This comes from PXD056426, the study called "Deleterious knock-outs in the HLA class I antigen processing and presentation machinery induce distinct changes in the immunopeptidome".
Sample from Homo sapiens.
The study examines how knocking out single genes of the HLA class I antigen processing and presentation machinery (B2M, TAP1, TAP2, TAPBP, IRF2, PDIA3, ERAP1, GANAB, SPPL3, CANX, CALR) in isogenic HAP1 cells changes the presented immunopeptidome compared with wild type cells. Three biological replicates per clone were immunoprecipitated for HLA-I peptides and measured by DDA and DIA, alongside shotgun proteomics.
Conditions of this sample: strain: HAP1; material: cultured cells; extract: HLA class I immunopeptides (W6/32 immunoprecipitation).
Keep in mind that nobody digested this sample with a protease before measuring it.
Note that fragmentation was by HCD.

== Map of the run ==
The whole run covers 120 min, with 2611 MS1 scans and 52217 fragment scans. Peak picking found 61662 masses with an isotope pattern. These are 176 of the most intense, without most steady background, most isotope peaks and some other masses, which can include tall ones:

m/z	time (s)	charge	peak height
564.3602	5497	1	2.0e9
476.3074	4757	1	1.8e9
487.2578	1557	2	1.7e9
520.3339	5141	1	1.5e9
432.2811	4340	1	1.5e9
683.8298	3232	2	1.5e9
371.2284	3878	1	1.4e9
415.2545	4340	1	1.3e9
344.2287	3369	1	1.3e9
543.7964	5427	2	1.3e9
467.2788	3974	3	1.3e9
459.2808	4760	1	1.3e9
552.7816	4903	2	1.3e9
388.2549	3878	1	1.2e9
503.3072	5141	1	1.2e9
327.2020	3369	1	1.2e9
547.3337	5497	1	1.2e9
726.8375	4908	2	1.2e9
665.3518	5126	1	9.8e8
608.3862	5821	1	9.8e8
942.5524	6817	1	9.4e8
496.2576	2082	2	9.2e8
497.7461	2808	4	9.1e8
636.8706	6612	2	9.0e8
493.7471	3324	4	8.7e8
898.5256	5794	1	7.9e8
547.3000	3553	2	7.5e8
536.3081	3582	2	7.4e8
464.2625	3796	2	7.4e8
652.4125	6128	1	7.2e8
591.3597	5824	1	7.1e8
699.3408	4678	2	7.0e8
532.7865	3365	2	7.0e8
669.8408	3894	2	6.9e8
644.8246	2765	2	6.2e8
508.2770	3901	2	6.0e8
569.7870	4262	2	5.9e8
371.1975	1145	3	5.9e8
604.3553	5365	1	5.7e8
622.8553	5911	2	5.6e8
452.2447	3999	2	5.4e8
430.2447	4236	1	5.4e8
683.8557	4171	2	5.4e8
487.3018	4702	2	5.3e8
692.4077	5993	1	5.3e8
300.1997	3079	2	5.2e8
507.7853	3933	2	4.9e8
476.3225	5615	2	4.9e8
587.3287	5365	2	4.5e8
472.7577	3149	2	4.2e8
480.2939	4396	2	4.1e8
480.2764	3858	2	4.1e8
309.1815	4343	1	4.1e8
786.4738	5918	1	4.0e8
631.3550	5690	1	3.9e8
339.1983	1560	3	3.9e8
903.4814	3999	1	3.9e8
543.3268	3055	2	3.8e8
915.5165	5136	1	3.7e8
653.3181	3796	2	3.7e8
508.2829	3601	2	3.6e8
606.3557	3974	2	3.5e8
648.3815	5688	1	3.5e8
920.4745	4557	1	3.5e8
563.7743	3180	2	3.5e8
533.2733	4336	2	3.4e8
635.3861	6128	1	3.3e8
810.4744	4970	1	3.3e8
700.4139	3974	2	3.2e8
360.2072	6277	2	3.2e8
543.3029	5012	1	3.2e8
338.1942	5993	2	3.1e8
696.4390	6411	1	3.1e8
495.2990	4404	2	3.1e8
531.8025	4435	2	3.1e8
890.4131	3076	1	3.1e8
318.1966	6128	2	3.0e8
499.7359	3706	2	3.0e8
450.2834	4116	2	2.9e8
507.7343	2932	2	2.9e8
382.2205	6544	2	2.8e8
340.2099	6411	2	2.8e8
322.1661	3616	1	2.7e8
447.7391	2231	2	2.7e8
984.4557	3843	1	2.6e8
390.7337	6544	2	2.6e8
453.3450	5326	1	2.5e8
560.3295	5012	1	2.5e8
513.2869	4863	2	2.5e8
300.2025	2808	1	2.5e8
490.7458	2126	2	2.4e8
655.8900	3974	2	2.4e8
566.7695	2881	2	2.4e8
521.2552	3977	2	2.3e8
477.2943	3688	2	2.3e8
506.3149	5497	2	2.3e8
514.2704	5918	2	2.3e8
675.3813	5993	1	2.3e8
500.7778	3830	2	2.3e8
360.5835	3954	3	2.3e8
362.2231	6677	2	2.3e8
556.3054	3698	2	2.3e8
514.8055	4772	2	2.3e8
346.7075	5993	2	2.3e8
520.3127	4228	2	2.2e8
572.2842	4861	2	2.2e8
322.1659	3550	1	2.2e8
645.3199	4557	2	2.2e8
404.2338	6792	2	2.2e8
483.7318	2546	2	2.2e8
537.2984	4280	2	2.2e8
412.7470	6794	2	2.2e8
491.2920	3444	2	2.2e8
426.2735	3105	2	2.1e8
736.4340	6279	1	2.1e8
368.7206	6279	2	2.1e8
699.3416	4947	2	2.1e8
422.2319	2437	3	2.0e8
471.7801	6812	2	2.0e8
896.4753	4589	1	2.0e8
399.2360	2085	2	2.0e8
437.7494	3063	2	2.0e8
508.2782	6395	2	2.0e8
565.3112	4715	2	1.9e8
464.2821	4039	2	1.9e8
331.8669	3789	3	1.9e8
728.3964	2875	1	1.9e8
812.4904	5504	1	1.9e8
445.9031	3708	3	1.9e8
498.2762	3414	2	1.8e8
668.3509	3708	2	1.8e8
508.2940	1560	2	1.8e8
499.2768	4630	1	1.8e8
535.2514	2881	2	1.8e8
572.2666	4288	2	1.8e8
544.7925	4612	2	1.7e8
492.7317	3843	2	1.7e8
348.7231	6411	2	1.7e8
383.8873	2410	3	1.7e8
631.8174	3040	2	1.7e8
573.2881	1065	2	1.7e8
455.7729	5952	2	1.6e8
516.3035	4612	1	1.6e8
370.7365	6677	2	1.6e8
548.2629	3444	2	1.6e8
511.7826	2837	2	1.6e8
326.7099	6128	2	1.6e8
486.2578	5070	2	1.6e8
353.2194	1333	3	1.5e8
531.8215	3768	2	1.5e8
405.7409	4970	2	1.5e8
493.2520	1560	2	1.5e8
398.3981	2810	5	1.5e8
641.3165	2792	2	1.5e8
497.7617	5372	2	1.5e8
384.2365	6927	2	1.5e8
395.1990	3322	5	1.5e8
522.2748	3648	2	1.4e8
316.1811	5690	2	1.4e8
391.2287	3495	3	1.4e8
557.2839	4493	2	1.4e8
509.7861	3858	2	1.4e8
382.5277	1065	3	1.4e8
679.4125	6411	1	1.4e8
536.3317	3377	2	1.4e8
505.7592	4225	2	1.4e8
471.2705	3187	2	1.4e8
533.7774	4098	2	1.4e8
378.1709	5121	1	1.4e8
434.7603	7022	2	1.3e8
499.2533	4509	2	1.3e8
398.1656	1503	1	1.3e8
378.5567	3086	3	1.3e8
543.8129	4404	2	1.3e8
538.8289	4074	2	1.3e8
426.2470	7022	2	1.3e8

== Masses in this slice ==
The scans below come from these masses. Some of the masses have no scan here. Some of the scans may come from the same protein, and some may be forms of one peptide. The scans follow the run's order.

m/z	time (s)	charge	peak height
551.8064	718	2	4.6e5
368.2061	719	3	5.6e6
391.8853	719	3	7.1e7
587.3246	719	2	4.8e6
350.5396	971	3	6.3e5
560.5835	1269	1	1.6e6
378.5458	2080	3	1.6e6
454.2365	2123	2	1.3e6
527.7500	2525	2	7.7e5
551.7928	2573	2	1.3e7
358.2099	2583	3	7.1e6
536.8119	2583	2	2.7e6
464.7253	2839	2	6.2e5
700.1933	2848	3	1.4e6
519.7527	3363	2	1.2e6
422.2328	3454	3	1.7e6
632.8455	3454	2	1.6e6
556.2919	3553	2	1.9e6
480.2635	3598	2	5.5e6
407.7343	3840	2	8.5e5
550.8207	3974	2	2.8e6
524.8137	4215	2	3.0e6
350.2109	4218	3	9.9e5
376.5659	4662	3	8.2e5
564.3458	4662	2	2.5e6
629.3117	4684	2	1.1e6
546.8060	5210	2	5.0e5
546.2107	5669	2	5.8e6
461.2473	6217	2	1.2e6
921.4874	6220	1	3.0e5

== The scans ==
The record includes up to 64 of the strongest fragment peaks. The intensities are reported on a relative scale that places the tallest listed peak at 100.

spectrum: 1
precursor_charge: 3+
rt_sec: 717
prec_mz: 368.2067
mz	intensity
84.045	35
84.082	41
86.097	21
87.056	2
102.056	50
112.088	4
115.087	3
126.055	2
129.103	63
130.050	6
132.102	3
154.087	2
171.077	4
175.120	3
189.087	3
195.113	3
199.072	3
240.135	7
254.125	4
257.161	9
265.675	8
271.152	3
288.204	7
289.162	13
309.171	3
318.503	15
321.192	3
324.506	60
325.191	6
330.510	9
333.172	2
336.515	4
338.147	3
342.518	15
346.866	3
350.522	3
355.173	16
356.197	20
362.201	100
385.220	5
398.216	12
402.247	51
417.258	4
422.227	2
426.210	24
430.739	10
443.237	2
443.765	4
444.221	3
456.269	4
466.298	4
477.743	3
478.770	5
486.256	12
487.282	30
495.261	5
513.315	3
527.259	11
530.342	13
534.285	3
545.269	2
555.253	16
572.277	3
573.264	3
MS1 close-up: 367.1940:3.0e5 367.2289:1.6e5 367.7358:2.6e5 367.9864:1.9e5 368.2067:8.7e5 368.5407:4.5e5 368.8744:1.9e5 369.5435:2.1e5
Proposed sequence: ESRAEKNRL
Conf.: 0.99
Lower-ranked matches: nothing close
Source protein: Sulfhydryl oxidase 1 (QSOX1, O00391)
Assigned peaks:
E-H2O immonium 84.045
K-NH3 immonium 84.082
L/I immonium 86.097
N immonium 87.056
a1 102.056
R-NH3 immonium 112.088
y1 132.102
a2 189.087
b2-H2O 199.072
y4-NH3++ 257.161
y4++ 265.675
internal NR 271.152
y2 288.204
y5-H2O++ 321.192
y8+++ 325.191
b3-H2O 355.173
parent-H2O+++ 362.201
y3-NH3 385.220
y3 402.247
b4-H2O 426.210
y7++ 443.765
b4 444.221
b8-NH3++ 477.743
y8-NH3++ 478.770
b8++ 486.256
y8++ 487.282
y4-NH3 513.315
y4 530.342
a5 545.269
b5-H2O 555.253
b5 573.264

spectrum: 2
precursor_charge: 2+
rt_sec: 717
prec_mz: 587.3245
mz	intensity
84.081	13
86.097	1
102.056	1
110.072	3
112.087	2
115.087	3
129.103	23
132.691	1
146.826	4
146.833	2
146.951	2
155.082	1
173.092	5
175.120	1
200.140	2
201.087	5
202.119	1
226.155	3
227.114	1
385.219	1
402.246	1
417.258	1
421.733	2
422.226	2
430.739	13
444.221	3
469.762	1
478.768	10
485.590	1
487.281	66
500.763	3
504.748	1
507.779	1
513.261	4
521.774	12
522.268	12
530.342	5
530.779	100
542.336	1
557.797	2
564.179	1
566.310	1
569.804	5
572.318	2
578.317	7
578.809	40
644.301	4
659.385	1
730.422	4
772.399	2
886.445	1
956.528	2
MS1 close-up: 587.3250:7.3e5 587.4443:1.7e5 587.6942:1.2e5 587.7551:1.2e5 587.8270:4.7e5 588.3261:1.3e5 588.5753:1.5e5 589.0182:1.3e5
Relative to scan 1, this peptide measures about 71.04 Da heavier. Recurring here: scan 1's y3, y4 and y8++. Shifted by that mass, divided by the ion's charge: scan 1's b5 to 644.301 (b6 here), b8++ to 521.774 (b9++ here).
Proposed sequence: AESRAEKNRL
Conf.: 0.99
Lower-ranked matches: nothing close
Source protein: Sulfhydryl oxidase 1 (QSOX1, O00391)
Assigned peaks:
K-NH3 immonium 84.081
L/I immonium 86.097
E immonium 102.056
R-NH3 immonium 112.087
a2 173.092
b2 201.087
y3-NH3 385.219
y3 402.246
b4 444.221
y8-NH3++ 478.768
y8++ 487.281
b9-NH3++ 513.261
b9++ 521.774
y4 530.342
parent-H2O++ 578.317
parent-NH3++ 578.809
b6 644.301
y5 659.385
y6 730.422
b7 772.399
b8 886.445
y8-NH3 956.528

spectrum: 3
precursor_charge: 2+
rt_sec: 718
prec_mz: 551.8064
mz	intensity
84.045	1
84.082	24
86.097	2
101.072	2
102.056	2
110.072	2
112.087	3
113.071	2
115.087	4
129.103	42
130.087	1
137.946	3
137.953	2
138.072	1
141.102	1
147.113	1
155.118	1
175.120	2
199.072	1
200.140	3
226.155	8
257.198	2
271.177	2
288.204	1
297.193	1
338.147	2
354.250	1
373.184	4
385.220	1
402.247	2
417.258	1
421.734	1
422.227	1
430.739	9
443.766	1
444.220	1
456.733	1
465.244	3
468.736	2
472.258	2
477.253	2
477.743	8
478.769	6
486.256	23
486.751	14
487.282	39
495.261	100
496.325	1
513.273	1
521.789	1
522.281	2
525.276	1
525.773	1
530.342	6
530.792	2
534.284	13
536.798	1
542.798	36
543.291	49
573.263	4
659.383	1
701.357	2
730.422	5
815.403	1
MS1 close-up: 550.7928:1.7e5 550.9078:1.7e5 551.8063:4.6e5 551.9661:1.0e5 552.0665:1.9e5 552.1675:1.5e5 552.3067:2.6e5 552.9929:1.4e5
The same neutral mass as scan 1, at another charge and at about the same time. Shared peaks include that scan's b4, b5, b8++, y2, y3, y4, y7++ and y8++.
Proposed sequence: ESRAEKNRL
Conf.: 0.99
Lower-ranked matches: nothing close
Source protein: Sulfhydryl oxidase 1 (QSOX1, O00391)
Assigned peaks:
E-H2O immonium 84.045
K-NH3 immonium 84.082
L/I immonium 86.097
a1 102.056
R-NH3 immonium 112.087
b2-H2O 199.072
y2-NH3 271.177
y2 288.204
b3 373.184
y3-NH3 385.220
y3 402.247
y7++ 443.766
b4 444.220
b8-H2O++ 477.253
b8-NH3++ 477.743
y8-NH3++ 478.769
b8++ 486.256
y8++ 487.282
y4 530.342
parent-H2O++ 542.798
parent-NH3++ 543.291
b5 573.263
y5 659.383
b6 701.357
y6 730.422
b7 815.403

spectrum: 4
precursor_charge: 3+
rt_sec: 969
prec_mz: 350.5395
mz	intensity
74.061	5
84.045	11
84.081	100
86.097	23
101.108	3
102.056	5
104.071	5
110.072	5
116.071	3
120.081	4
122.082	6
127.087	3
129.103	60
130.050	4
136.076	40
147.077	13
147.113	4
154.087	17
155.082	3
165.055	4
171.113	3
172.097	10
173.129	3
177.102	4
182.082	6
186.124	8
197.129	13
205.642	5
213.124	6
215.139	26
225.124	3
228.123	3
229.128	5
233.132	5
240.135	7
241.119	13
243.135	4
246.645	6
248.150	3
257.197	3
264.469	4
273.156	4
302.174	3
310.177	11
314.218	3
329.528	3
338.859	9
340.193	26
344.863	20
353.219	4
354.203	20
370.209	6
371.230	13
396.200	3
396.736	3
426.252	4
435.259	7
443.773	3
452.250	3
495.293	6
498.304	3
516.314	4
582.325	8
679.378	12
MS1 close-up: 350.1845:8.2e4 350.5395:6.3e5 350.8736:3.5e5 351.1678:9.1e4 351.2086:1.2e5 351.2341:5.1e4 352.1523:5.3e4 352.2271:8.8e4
Proposed sequence: KELPSGKKY
Conf.: 0.99
Lower-ranked matches: nothing close
Source protein: Peroxiredoxin-6 (PRDX6, P30041)
Assigned peaks:
E-H2O immonium 84.045
K-NH3 immonium 84.081
L/I immonium 86.097
a1 101.108
E immonium 102.056
Y immonium 136.076
y2-NH3++ 147.077
y1 182.082
b2-H2O 240.135
b2-NH3 241.119
y4++ 248.150
internal SGK 273.156
y2 310.177
internal GKK 314.218
y6++ 340.193
parent-NH3+++ 344.863
b3-H2O 353.219
b3-NH3 354.203
internal PSGK 370.209
b3 371.230
y7++ 396.736
b8-NH3++ 426.252
y8-H2O++ 452.250
y4 495.293
internal PSGKK 498.304
y5 582.325
y6 679.378

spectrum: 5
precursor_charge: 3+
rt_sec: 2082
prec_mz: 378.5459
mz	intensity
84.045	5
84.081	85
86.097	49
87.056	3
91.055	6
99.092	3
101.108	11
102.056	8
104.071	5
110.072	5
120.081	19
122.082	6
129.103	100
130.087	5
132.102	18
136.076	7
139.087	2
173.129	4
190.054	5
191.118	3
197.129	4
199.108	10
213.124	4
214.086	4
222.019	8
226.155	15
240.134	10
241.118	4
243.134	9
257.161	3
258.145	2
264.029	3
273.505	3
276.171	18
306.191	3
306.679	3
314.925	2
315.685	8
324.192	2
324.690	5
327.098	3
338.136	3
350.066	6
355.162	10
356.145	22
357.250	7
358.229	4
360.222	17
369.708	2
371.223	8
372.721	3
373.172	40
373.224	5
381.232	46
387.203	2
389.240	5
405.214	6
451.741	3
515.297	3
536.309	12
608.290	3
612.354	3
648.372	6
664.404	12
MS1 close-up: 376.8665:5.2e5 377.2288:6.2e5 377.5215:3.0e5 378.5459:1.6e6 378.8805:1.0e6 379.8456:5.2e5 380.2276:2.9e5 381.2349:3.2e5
Proposed sequence: KEDPKFKEL
Conf.: 0.99
Lower-ranked matches: nothing close
Source protein: Beta-parvin (PARVB, Q9HBI1)
Assigned peaks:
E-H2O immonium 84.045
K-NH3 immonium 84.081
L/I immonium 86.097
a1 101.108
E immonium 102.056
F immonium 120.081
y1 132.102
internal PK 226.155
b2-H2O 240.134
b2-NH3 241.118
y2-H2O 243.134
b2 258.145
internal KF 276.171
y5-NH3++ 324.192
b3-H2O 355.162
b3-NH3 356.145
y6-NH3++ 372.721
b3 373.172
internal PKF 373.224
y6++ 381.232
internal FKE-H2O 387.203
y3 389.240
internal FKE 405.214
y4 536.309
y5 664.404

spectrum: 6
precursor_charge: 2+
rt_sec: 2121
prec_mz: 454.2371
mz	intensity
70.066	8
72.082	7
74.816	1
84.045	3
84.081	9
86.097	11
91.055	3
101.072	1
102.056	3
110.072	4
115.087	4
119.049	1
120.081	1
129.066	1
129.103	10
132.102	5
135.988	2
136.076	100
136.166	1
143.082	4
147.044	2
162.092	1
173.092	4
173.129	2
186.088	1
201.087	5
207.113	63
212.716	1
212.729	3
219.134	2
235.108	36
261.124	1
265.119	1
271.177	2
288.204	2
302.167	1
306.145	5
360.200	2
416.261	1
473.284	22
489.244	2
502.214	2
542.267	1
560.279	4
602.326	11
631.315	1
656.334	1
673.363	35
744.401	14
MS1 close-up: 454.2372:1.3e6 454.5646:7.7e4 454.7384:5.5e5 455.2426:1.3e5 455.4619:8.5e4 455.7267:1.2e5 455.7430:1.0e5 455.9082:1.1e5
Proposed sequence: YAAEGQRL
Conf.: 0.99
Lower-ranked matches: nothing close
Source protein: Cullin-4A (CUL4A, Q13619)
Assigned peaks:
E-H2O immonium 84.045
L/I immonium 86.097
Q immonium 101.072
E immonium 102.056
internal AA-CO 115.087
y1 132.102
Y immonium 136.076
internal AA 143.082
internal AE-CO 173.092
internal GQ 186.088
internal AE 201.087
a2 207.113
b2 235.108
y2-NH3 271.177
y2 288.204
b3 306.145
y3 416.261
y4 473.284
y5 602.326
y6-NH3 656.334
y6 673.363
y7 744.401

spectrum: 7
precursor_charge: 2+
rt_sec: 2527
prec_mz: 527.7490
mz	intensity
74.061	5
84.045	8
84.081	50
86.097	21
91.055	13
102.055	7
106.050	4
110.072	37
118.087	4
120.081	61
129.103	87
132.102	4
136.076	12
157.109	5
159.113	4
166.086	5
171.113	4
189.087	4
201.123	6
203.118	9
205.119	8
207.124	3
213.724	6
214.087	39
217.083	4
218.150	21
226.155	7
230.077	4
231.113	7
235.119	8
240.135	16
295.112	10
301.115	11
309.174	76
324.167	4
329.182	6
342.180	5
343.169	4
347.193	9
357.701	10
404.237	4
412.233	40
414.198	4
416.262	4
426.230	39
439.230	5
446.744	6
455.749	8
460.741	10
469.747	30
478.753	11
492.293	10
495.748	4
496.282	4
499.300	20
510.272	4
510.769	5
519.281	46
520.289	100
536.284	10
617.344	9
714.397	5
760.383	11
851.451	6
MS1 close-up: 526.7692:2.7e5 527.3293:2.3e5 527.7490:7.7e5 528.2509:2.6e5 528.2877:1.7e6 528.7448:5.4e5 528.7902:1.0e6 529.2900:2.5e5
Proposed sequence: FM(+15.99)NDAIEKA
Conf.: 0.90
Lower-ranked matches: nothing close
Source protein: U4/U6 small nuclear ribonucleoprotein Prp3 (PRPF3, O43395)
Assigned peaks:
E-H2O immonium 84.045
K-NH3 immonium 84.081
L/I immonium 86.097
E immonium 102.055
F immonium 120.081
y2-NH3 201.123
y2 218.150
b2-CH4SO 231.113
b2 295.112
y3-H2O 329.182
y3 347.193
parent-CH4SO++ 495.748
y7 760.383
Probably mixed in: RLSYPPHSV, 2+, precursor 528.29. Ions: y1 118.087, y2 205.119, y3 342.180, y4 439.230, b4 520.289, y5 536.284, b5 617.344, b6 714.397, b7 851.451

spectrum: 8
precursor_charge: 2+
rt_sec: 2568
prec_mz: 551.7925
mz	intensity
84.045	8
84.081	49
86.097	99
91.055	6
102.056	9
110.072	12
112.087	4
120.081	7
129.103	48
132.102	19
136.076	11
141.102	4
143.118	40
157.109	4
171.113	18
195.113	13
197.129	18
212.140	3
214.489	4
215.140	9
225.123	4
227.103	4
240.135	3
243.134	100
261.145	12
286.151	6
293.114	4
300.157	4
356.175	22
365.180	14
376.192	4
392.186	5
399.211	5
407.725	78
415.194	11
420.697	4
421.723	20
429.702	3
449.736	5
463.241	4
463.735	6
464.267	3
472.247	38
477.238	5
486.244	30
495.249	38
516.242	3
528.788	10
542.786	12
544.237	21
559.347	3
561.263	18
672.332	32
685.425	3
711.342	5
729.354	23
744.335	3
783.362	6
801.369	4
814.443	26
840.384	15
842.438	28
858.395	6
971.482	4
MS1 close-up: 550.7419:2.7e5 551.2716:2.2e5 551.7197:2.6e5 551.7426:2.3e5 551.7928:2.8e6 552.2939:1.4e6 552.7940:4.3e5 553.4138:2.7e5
Proposed sequence: REEEKGIEL
Conf.: 0.99
Lower-ranked matches: nothing close
Source protein: Deoxyguanosine kinase, mitochondrial (DGUOK, Q16854)
Assigned peaks:
E-H2O immonium 84.045
K-NH3 immonium 84.081
L/I immonium 86.097
E immonium 102.056
R-NH3 immonium 112.087
y1 132.102
internal GI-CO 143.118
internal GI 171.113
y2-H2O 243.134
y2 261.145
b2 286.151
internal GIE 300.157
b6-H2O++ 356.175
b6++ 365.180
b3 415.194
b7++ 421.723
b8-H2O++ 477.238
b8++ 486.244
a4 516.242
parent-H2O++ 542.786
b4 544.237
y5 559.347
b5 672.332
b6-H2O 711.342
b6 729.354
a7 814.443
b7 842.438
b8 971.482

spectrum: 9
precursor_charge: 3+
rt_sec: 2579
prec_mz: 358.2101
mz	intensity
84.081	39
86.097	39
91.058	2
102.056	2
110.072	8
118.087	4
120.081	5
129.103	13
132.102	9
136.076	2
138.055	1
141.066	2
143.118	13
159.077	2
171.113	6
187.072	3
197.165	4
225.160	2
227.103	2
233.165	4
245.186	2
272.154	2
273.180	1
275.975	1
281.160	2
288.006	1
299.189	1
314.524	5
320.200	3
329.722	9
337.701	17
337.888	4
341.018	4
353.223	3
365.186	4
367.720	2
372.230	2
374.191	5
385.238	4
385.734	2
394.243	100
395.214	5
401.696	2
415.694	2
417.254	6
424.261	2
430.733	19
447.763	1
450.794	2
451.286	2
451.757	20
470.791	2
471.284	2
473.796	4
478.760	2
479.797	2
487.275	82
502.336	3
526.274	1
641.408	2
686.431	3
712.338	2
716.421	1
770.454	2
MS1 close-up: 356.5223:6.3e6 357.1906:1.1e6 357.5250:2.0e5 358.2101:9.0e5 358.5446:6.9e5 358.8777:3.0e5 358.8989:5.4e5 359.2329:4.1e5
Proposed sequence: VADERTRIL
Conf.: 0.99
Lower-ranked matches: nothing close
Source protein: Phospholipid-transporting ATPase ABCA3 (ABCA3, Q99758)
Assigned peaks:
L/I immonium 86.097
E immonium 102.056
y1 132.102
a2 143.118
internal AD-CO 159.077
b2 171.113
internal AD 187.072
y2 245.186
y5++ 329.722
y6-H2O++ 385.238
y6-NH3++ 385.734
y6++ 394.243
y7++ 451.757
y8-NH3++ 478.760
y8++ 487.275
y4 502.336
y5-NH3 641.408
y6-NH3 770.454

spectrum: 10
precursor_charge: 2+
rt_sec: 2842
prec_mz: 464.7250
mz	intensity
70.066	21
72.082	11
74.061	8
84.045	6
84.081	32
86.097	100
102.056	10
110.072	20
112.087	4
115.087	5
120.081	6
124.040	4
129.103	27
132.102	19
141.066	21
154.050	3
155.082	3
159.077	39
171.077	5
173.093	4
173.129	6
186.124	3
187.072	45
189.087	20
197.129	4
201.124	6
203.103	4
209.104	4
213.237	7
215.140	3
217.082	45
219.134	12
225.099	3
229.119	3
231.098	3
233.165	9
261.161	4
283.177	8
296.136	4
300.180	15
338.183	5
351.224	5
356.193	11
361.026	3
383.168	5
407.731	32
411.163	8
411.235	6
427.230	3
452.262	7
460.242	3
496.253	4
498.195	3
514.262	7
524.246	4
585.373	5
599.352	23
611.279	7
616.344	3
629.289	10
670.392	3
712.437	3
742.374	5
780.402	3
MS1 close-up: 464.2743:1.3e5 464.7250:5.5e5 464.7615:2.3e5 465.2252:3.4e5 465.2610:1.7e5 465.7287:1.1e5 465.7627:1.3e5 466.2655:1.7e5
Proposed sequence: GELDSAHSL
Conf.: 0.99
Lower-ranked matches: nothing close
Source protein: Formin-2 (FMN2, Q9NZ56)
Assigned peaks:
E-H2O immonium 84.045
L/I immonium 86.097
E immonium 102.056
H immonium 110.072
y1 132.102
a2 159.077
b2 187.072
y2-H2O 201.124
internal AH 209.104
y2 219.134
internal HS 225.099
internal LD 229.119
internal SAH 296.136
y3-H2O 338.183
y3 356.193
internal SAHS 383.168
internal DSAH 411.163
y4 427.230
y5-H2O 496.253
y5 514.262
y6-H2O 611.279
y6 629.289
y7 742.374

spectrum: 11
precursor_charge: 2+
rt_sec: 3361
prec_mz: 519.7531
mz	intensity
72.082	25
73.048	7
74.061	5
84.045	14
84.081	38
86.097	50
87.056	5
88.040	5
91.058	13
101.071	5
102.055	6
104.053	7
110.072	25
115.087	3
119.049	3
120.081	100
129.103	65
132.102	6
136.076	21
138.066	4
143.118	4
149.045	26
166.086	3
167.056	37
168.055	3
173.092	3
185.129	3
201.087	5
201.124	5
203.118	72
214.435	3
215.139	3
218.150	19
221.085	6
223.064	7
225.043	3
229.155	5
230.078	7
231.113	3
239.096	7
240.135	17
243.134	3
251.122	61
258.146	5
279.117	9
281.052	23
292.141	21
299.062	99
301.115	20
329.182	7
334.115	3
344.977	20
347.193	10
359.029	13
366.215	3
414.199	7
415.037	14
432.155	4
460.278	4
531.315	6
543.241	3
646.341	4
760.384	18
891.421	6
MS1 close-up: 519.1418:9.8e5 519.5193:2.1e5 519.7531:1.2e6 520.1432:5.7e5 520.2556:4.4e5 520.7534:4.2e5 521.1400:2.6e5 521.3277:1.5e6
Against scan 7, this peptide measures about 15.99 Da lighter. Recurring here: scan 7's y2, y3 and y7. Shifted by that mass: scan 7's b2 to 279.117.
Proposed sequence: FMNDAIEKA
Conf.: 0.99
Lower-ranked matches: nothing close
Source protein: U4/U6 small nuclear ribonucleoprotein Prp3 (PRPF3, O43395)
Assigned peaks:
E-H2O immonium 84.045
K-NH3 immonium 84.081
L/I immonium 86.097
N immonium 87.056
D immonium 88.040
E immonium 102.055
M immonium 104.053
F immonium 120.081
y2-NH3 201.124
y2 218.150
a2 251.122
b2 279.117
internal NDA 301.115
y3-H2O 329.182
y3 347.193
internal NDAI 414.199
internal MNDA 432.155
y4 460.278
y5 531.315
y6 646.341
y7 760.384
y8 891.421

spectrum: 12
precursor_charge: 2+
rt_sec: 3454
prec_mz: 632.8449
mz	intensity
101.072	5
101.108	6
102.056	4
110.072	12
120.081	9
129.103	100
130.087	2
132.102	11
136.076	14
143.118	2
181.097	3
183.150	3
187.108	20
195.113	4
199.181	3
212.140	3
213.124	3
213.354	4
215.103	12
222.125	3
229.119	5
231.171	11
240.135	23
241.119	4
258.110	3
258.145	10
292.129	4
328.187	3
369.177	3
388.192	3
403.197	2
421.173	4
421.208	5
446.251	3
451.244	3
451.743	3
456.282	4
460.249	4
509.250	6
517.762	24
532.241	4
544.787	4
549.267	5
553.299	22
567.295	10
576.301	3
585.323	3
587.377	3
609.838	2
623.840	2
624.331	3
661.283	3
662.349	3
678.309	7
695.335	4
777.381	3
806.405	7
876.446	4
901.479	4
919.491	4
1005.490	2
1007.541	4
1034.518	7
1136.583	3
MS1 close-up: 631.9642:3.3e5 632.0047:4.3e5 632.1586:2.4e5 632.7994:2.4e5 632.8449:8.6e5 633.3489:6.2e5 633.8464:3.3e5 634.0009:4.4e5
Proposed sequence: KEYQEKIDVL
Conf.: 0.99
Lower-ranked matches: nothing close
Source protein: Leucine-rich repeat and coiled-coil domain-containing protein 1 (LRRCC1, Q9C099)
Assigned peaks:
Q immonium 101.072
a1 101.108
E immonium 102.056
y1 132.102
Y immonium 136.076
internal DV-CO 187.108
internal DV 215.103
internal ID 229.119
y2 231.171
b2-H2O 240.135
b2-NH3 241.119
internal QE 258.110
b2 258.145
internal YQ 292.129
y3-H2O 328.187
b3-H2O 403.197
internal EYQ 421.173
b3 421.208
b7-H2O++ 451.244
b7-H2O++ isotope 451.743
internal KIDV 456.282
b7++ 460.249
b8-NH3++ 509.250
b8++ 517.762
b4-NH3 532.241
b4 549.267
b9++ 567.295
y5 587.377
parent-H2O++ 623.840
parent-NH3++ 624.331
b5-NH3 661.283
b5 678.309
b6 806.405
b7-H2O 901.479
b7 919.491
y8 1007.541
b8 1034.518
y9 1136.583

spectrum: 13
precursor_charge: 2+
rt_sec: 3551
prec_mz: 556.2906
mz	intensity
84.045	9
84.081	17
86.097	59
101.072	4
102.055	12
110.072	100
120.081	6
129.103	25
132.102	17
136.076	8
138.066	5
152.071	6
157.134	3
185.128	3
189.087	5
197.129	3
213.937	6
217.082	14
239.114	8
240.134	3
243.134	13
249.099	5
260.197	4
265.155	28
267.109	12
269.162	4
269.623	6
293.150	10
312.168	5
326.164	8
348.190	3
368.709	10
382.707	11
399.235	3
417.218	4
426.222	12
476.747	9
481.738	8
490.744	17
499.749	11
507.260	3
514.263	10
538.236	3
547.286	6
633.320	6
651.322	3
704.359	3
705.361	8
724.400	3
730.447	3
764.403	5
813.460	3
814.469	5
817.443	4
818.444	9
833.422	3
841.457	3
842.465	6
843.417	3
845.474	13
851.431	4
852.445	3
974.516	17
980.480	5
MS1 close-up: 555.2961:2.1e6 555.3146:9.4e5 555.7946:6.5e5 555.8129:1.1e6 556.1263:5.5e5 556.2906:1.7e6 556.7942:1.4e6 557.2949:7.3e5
Proposed sequence: HEDRIISEL
Conf.: 0.99
Lower-ranked matches: nothing close
Source protein: Centrosomal protein of 120 kDa (CEP120, Q8N960)
Assigned peaks:
E-H2O immonium 84.045
L/I immonium 86.097
E immonium 102.055
H immonium 110.072
y1 132.102
internal SE-CO 189.087
internal SE 217.082
a2 239.114
y2-H2O 243.134
b2-H2O 249.099
b2 267.109
b4++ 269.623
b5++ 326.164
b6++ 382.707
b7-H2O++ 417.218
b7++ 426.222
b8-H2O++ 481.738
b8++ 490.744
internal EDRI 514.263
b4 538.236
parent-H2O++ 547.286
b5 651.322
y6 730.447
b6 764.403
b7-H2O 833.422
y7 845.474
b7 851.431
y8 974.516
b8 980.480

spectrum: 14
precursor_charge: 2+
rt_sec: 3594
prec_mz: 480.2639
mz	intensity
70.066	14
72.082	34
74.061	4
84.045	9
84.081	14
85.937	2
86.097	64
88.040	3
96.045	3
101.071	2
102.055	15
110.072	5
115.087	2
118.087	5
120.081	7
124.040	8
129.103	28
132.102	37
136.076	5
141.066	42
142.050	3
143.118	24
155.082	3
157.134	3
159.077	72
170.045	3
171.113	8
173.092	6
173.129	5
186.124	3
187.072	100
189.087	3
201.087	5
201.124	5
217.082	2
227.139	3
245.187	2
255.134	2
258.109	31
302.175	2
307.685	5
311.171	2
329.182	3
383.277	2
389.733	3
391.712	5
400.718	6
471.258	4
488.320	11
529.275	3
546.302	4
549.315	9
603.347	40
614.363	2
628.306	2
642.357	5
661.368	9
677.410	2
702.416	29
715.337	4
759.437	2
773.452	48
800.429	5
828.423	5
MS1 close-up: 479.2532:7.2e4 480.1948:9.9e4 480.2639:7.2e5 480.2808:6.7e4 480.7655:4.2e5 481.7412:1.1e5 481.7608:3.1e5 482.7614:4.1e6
Proposed sequence: GEAVDRSLL
Conf.: 0.99
Lower-ranked matches: nothing close
Source protein: Cullin-4A (CUL4A, Q13619)
Assigned peaks:
V immonium 72.082
E-H2O immonium 84.045
L/I immonium 86.097
D immonium 88.040
E immonium 102.055
y1 132.102
internal AV-CO 143.118
a2 159.077
internal AV 171.113
internal EA-CO 173.092
internal SL-CO 173.129
b2 187.072
internal EA 201.087
internal SL 201.124
y2 245.187
b3 258.109
y5++ 302.175
parent-H2O++ 471.258
y4 488.320
y5 603.347
b6 628.306
y6 702.416
b7 715.337
y7 773.452
a8 800.429
b8 828.423

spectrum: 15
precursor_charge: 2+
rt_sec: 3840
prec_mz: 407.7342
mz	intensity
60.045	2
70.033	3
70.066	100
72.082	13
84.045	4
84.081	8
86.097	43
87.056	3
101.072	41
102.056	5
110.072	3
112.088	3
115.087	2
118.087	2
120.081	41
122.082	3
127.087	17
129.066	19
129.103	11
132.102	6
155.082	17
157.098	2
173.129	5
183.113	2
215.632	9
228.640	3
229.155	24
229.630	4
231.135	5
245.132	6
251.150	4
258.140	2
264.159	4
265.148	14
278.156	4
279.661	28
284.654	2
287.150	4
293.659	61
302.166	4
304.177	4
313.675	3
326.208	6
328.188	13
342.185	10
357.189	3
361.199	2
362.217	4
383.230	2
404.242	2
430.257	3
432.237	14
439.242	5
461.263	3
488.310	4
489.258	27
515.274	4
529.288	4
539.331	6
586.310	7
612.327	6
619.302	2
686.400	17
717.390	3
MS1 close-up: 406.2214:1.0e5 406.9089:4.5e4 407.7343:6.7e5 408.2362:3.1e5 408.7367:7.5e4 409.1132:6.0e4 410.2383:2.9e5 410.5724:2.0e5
Proposed sequence: GAFRGPPL
Conf.: 0.99
Lower-ranked matches: nothing close
Source protein: ETS domain-containing transcription factor ERF (ERF, P50548)
Assigned peaks:
P immonium 70.066
L/I immonium 86.097
a2 101.072
R-NH3 immonium 112.088
F immonium 120.081
internal GP-CO 127.087
b2 129.066
y1 132.102
internal GP 155.082
y2 229.155
b5++ 245.132
b6-H2O++ 284.654
b6++ 293.659
internal FR 304.177
y3 326.208
b7++ 342.185
internal FRG 361.199
y4 383.230
a4 404.242
b4 432.237
a5 461.263
b5 489.258
y5 539.331
b6 586.310
y6 686.400

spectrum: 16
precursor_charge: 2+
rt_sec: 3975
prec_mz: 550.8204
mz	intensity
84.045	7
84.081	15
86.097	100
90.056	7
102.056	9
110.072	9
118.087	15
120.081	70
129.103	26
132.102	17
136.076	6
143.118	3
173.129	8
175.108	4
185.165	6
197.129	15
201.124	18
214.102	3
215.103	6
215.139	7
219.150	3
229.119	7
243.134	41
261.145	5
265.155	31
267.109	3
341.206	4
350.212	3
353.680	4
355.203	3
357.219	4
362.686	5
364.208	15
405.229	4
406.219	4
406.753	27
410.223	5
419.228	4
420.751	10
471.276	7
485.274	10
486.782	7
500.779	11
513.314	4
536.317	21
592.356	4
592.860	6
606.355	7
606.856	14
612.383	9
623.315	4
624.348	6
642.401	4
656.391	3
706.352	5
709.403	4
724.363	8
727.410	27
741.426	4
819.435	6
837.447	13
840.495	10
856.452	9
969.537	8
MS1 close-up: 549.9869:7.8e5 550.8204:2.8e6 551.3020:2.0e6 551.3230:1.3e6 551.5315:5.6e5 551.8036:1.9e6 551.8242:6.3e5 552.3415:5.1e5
Proposed sequence: TLRIQDIEL
Conf.: 0.30
Lower-ranked matches: REKVVDIEI - 0.25; REKVVDIEL - 0.25
Assigned peaks (top candidate):
E-H2O immonium 84.045
L/I immonium 86.097
E immonium 102.056
y1 132.102
b2-H2O 197.129
b2 215.139
y2-H2O 243.134
y2 261.145
b6-H2O++ 355.203
b6++ 364.208
b7++ 420.751
b8++ 485.274
b5 612.383
b6-H2O 709.403
b6 727.410
b7 840.495
b8 969.537

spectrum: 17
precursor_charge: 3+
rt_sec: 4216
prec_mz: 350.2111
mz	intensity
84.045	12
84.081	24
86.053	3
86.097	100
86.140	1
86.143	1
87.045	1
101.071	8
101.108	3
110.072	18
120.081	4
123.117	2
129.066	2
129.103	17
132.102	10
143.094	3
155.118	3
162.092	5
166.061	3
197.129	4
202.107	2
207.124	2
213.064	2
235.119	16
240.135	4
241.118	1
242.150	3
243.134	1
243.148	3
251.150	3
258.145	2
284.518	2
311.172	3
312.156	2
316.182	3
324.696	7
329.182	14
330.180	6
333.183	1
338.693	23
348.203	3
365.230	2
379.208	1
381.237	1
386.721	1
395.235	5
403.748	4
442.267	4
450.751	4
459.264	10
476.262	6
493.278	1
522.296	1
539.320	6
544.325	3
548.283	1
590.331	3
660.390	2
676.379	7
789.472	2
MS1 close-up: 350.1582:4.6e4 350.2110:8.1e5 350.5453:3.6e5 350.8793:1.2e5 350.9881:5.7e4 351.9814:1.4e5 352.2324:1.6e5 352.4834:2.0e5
Proposed sequence: KEALPHLQI
Conf.: 0.99
Lower-ranked matches: nothing close
Source protein: S-phase kinase-associated protein 2 (SKP2, Q13309)
Assigned peaks:
E-H2O immonium 84.045
K-NH3 immonium 84.081
L/I immonium 86.097
Q immonium 101.071
a1 101.108
H immonium 110.072
y1 132.102
internal PH-CO 207.124
internal PH 235.119
b2-H2O 240.135
b2-NH3 241.118
y2-H2O 242.150
y2-NH3 243.134
internal HL 251.150
b2 258.145
b3-H2O 311.172
b3-NH3 312.156
b3 329.182
b6-NH3++ 330.180
b6++ 338.693
internal LPH 348.203
internal HLQ 379.208
b7-NH3++ 386.721
b7++ 395.235
b4 442.267
b8-NH3++ 450.751
b8++ 459.264
internal PHLQ 476.262
y4-NH3 493.278
b5-NH3 522.296
b5 539.320
y5-NH3 590.331
b6 676.379

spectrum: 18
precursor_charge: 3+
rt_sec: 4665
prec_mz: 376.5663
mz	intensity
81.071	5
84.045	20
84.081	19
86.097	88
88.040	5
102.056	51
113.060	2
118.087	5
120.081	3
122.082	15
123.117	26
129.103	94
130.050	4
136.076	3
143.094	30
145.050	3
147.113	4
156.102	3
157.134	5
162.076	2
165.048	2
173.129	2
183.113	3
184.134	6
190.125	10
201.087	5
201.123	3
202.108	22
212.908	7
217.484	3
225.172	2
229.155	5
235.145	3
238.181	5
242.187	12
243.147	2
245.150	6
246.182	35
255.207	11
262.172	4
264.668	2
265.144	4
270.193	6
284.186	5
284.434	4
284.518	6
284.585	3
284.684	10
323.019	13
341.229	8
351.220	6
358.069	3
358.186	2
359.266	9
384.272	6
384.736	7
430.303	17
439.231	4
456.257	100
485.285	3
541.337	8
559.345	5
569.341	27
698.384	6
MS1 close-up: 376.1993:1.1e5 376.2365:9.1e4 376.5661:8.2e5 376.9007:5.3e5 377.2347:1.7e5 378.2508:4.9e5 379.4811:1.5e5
Proposed sequence: RLADLEALKV
Conf.: 0.99
Lower-ranked matches: nothing close
Source protein: Ribonuclease H2 subunit A (RNASEH2A, O75792)
Assigned peaks:
E-H2O immonium 84.045
K-NH3 immonium 84.081
L/I immonium 86.097
D immonium 88.040
E immonium 102.056
y1 118.087
internal EA 201.087
y2-NH3 229.155
internal LK 242.187
y2 246.182
b2 270.193
b3 341.229
y3 359.266
y4 430.303
b4-NH3 439.231
b4 456.257
y5-H2O 541.337
y5 559.345
b5 569.341
b6 698.384

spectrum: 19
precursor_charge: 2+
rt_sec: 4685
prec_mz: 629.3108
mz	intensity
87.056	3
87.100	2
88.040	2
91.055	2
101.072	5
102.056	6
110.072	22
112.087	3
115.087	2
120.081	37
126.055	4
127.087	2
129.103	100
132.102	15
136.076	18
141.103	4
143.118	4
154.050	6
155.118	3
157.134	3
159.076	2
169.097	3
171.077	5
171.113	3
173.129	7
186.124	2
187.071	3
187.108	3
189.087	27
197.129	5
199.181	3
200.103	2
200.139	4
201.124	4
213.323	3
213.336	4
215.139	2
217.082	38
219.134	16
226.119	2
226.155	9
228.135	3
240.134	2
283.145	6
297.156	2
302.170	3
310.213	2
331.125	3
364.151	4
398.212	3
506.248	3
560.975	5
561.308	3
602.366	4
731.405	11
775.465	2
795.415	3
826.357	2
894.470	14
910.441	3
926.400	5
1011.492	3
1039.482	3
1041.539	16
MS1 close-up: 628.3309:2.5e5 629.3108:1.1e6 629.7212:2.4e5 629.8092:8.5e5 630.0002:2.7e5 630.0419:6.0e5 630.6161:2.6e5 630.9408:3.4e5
Proposed sequence: SEFYERNLSL
Conf.: 0.99
Lower-ranked matches: nothing close
Source protein: G-protein-signaling modulator 1 (GPSM1, Q86YR5)
Assigned peaks:
N immonium 87.056
E immonium 102.056
R-NH3 immonium 112.087
F immonium 120.081
y1 132.102
Y immonium 136.076
a2 189.087
internal NL-CO 200.139
y2-H2O 201.124
b2 217.082
y2 219.134
internal NL 228.135
b3 364.151
y5 602.366
y6 731.405
y7 894.470
b7 926.400
a8 1011.492
b8 1039.482
y8 1041.539

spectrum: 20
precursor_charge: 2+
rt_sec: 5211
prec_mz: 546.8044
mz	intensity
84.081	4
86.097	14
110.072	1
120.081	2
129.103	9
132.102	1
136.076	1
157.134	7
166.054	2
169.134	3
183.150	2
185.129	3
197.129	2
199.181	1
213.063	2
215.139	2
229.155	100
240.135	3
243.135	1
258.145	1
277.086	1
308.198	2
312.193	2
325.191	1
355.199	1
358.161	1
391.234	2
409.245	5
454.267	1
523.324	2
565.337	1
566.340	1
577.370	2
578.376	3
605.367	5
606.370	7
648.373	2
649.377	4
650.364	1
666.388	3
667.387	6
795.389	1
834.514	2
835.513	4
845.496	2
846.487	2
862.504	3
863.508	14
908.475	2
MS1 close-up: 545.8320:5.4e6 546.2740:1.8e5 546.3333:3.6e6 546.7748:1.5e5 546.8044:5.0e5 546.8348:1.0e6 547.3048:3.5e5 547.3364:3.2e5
Proposed sequence: not identified

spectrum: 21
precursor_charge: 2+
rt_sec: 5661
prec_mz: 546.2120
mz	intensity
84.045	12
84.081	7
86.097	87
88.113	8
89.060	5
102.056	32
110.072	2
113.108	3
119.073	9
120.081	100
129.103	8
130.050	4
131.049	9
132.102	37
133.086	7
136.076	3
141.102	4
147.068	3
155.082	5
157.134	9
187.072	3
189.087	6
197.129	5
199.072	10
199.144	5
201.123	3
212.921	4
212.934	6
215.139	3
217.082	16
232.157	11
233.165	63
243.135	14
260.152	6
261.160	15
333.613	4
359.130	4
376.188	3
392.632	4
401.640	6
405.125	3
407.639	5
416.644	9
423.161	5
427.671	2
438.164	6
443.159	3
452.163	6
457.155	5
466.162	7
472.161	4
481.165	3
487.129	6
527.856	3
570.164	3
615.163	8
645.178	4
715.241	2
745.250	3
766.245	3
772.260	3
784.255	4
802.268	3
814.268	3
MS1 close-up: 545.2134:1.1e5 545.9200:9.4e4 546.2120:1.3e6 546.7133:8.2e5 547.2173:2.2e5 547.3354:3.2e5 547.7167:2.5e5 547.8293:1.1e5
Proposed sequence: none found

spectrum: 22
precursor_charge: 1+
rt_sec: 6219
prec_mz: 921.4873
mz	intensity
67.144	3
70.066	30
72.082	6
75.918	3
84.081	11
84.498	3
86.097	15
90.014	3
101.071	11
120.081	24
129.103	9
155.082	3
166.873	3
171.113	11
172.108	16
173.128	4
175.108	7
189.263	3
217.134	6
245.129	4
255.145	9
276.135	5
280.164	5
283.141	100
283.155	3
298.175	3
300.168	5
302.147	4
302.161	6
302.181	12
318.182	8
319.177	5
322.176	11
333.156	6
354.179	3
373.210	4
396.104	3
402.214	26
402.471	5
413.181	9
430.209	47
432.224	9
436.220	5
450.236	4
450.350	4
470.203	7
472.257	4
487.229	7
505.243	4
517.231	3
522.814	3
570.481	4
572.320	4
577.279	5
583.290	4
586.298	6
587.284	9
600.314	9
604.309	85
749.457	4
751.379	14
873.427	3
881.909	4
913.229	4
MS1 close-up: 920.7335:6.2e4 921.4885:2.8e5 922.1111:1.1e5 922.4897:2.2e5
Proposed sequence: AVFPGQFGV
Conf.: 0.99
Lower-ranked matches: nothing close
Source protein: Phospholipid-transporting ATPase ABCA3 (ABCA3, Q99758)
Assigned peaks:
P immonium 70.066
V immonium 72.082
Q immonium 101.071
F immonium 120.081
b2 171.113
y2 175.108
internal PGQ 283.141
b3 318.182
y3 322.176
internal GQF 333.156
internal FPGQ 430.209
y4-H2O 432.224
y4 450.236
b5 472.257
internal PGQFG 487.229
a6 572.320
b6-NH3 583.290
y6-NH3 587.284
b6 600.314
y6 604.309
y7 751.379

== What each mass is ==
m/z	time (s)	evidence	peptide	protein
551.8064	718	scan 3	ESRAEKNRL	QSOX1
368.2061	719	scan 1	ESRAEKNRL	QSOX1
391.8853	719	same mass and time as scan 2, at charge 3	AESRAEKNRL	QSOX1
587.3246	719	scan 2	AESRAEKNRL	QSOX1
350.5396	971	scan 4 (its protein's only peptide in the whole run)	KELPSGKKY	PRDX6 (rests on one peptide)
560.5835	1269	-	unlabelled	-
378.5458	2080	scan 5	KEDPKFKEL	PARVB
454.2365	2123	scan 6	YAAEGQRL	CUL4A
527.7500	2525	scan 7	FM(+15.99)NDAIEKA	PRPF3
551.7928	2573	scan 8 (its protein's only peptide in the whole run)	REEEKGIEL	DGUOK (rests on one peptide)
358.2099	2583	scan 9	VADERTRIL	ABCA3
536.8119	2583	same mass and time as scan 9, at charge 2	VADERTRIL	ABCA3
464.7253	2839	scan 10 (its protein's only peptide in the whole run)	GELDSAHSL	FMN2 (rests on one peptide)
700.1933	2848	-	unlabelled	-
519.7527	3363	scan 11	FMNDAIEKA	PRPF3
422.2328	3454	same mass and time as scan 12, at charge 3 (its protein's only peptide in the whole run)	KEYQEKIDVL	LRRCC1 (rests on one peptide)
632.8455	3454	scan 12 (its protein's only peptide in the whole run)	KEYQEKIDVL	LRRCC1 (rests on one peptide)
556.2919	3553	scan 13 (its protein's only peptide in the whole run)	HEDRIISEL	CEP120 (rests on one peptide)
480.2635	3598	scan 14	GEAVDRSLL	CUL4A
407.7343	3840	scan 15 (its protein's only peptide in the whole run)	GAFRGPPL	ERF (rests on one peptide)
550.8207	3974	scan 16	TLRIQDIEL (only a guess)	-
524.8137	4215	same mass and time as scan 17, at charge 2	KEALPHLQI	SKP2
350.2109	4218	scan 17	KEALPHLQI	SKP2
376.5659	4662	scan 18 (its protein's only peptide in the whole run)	RLADLEALKV	RNASEH2A (rests on one peptide)
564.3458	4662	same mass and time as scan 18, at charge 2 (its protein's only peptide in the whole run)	RLADLEALKV	RNASEH2A (rests on one peptide)
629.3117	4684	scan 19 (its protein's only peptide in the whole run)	SEFYERNLSL	GPSM1 (rests on one peptide)
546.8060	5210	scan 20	unlabelled	-
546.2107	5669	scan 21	unlabelled	-
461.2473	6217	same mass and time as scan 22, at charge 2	AVFPGQFGV	ABCA3
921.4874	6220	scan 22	AVFPGQFGV	ABCA3

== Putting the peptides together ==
- Scans 1, 2 and 3: 2 peptides of Sulfhydryl oxidase 1 (QSOX1, O00391). These scans cover residues 653-662 of its 747 residues.
- Scans 6 and 14: 2 peptides of Cullin-4A (CUL4A, Q13619). These scans cover residues 206-214 and 243-250 of its 759 residues.
- Scans 9 and 22: 2 peptides of Phospholipid-transporting ATPase ABCA3 (ABCA3, Q99758). These scans cover residues 472-480 and 1361-1369 of its 1704 residues.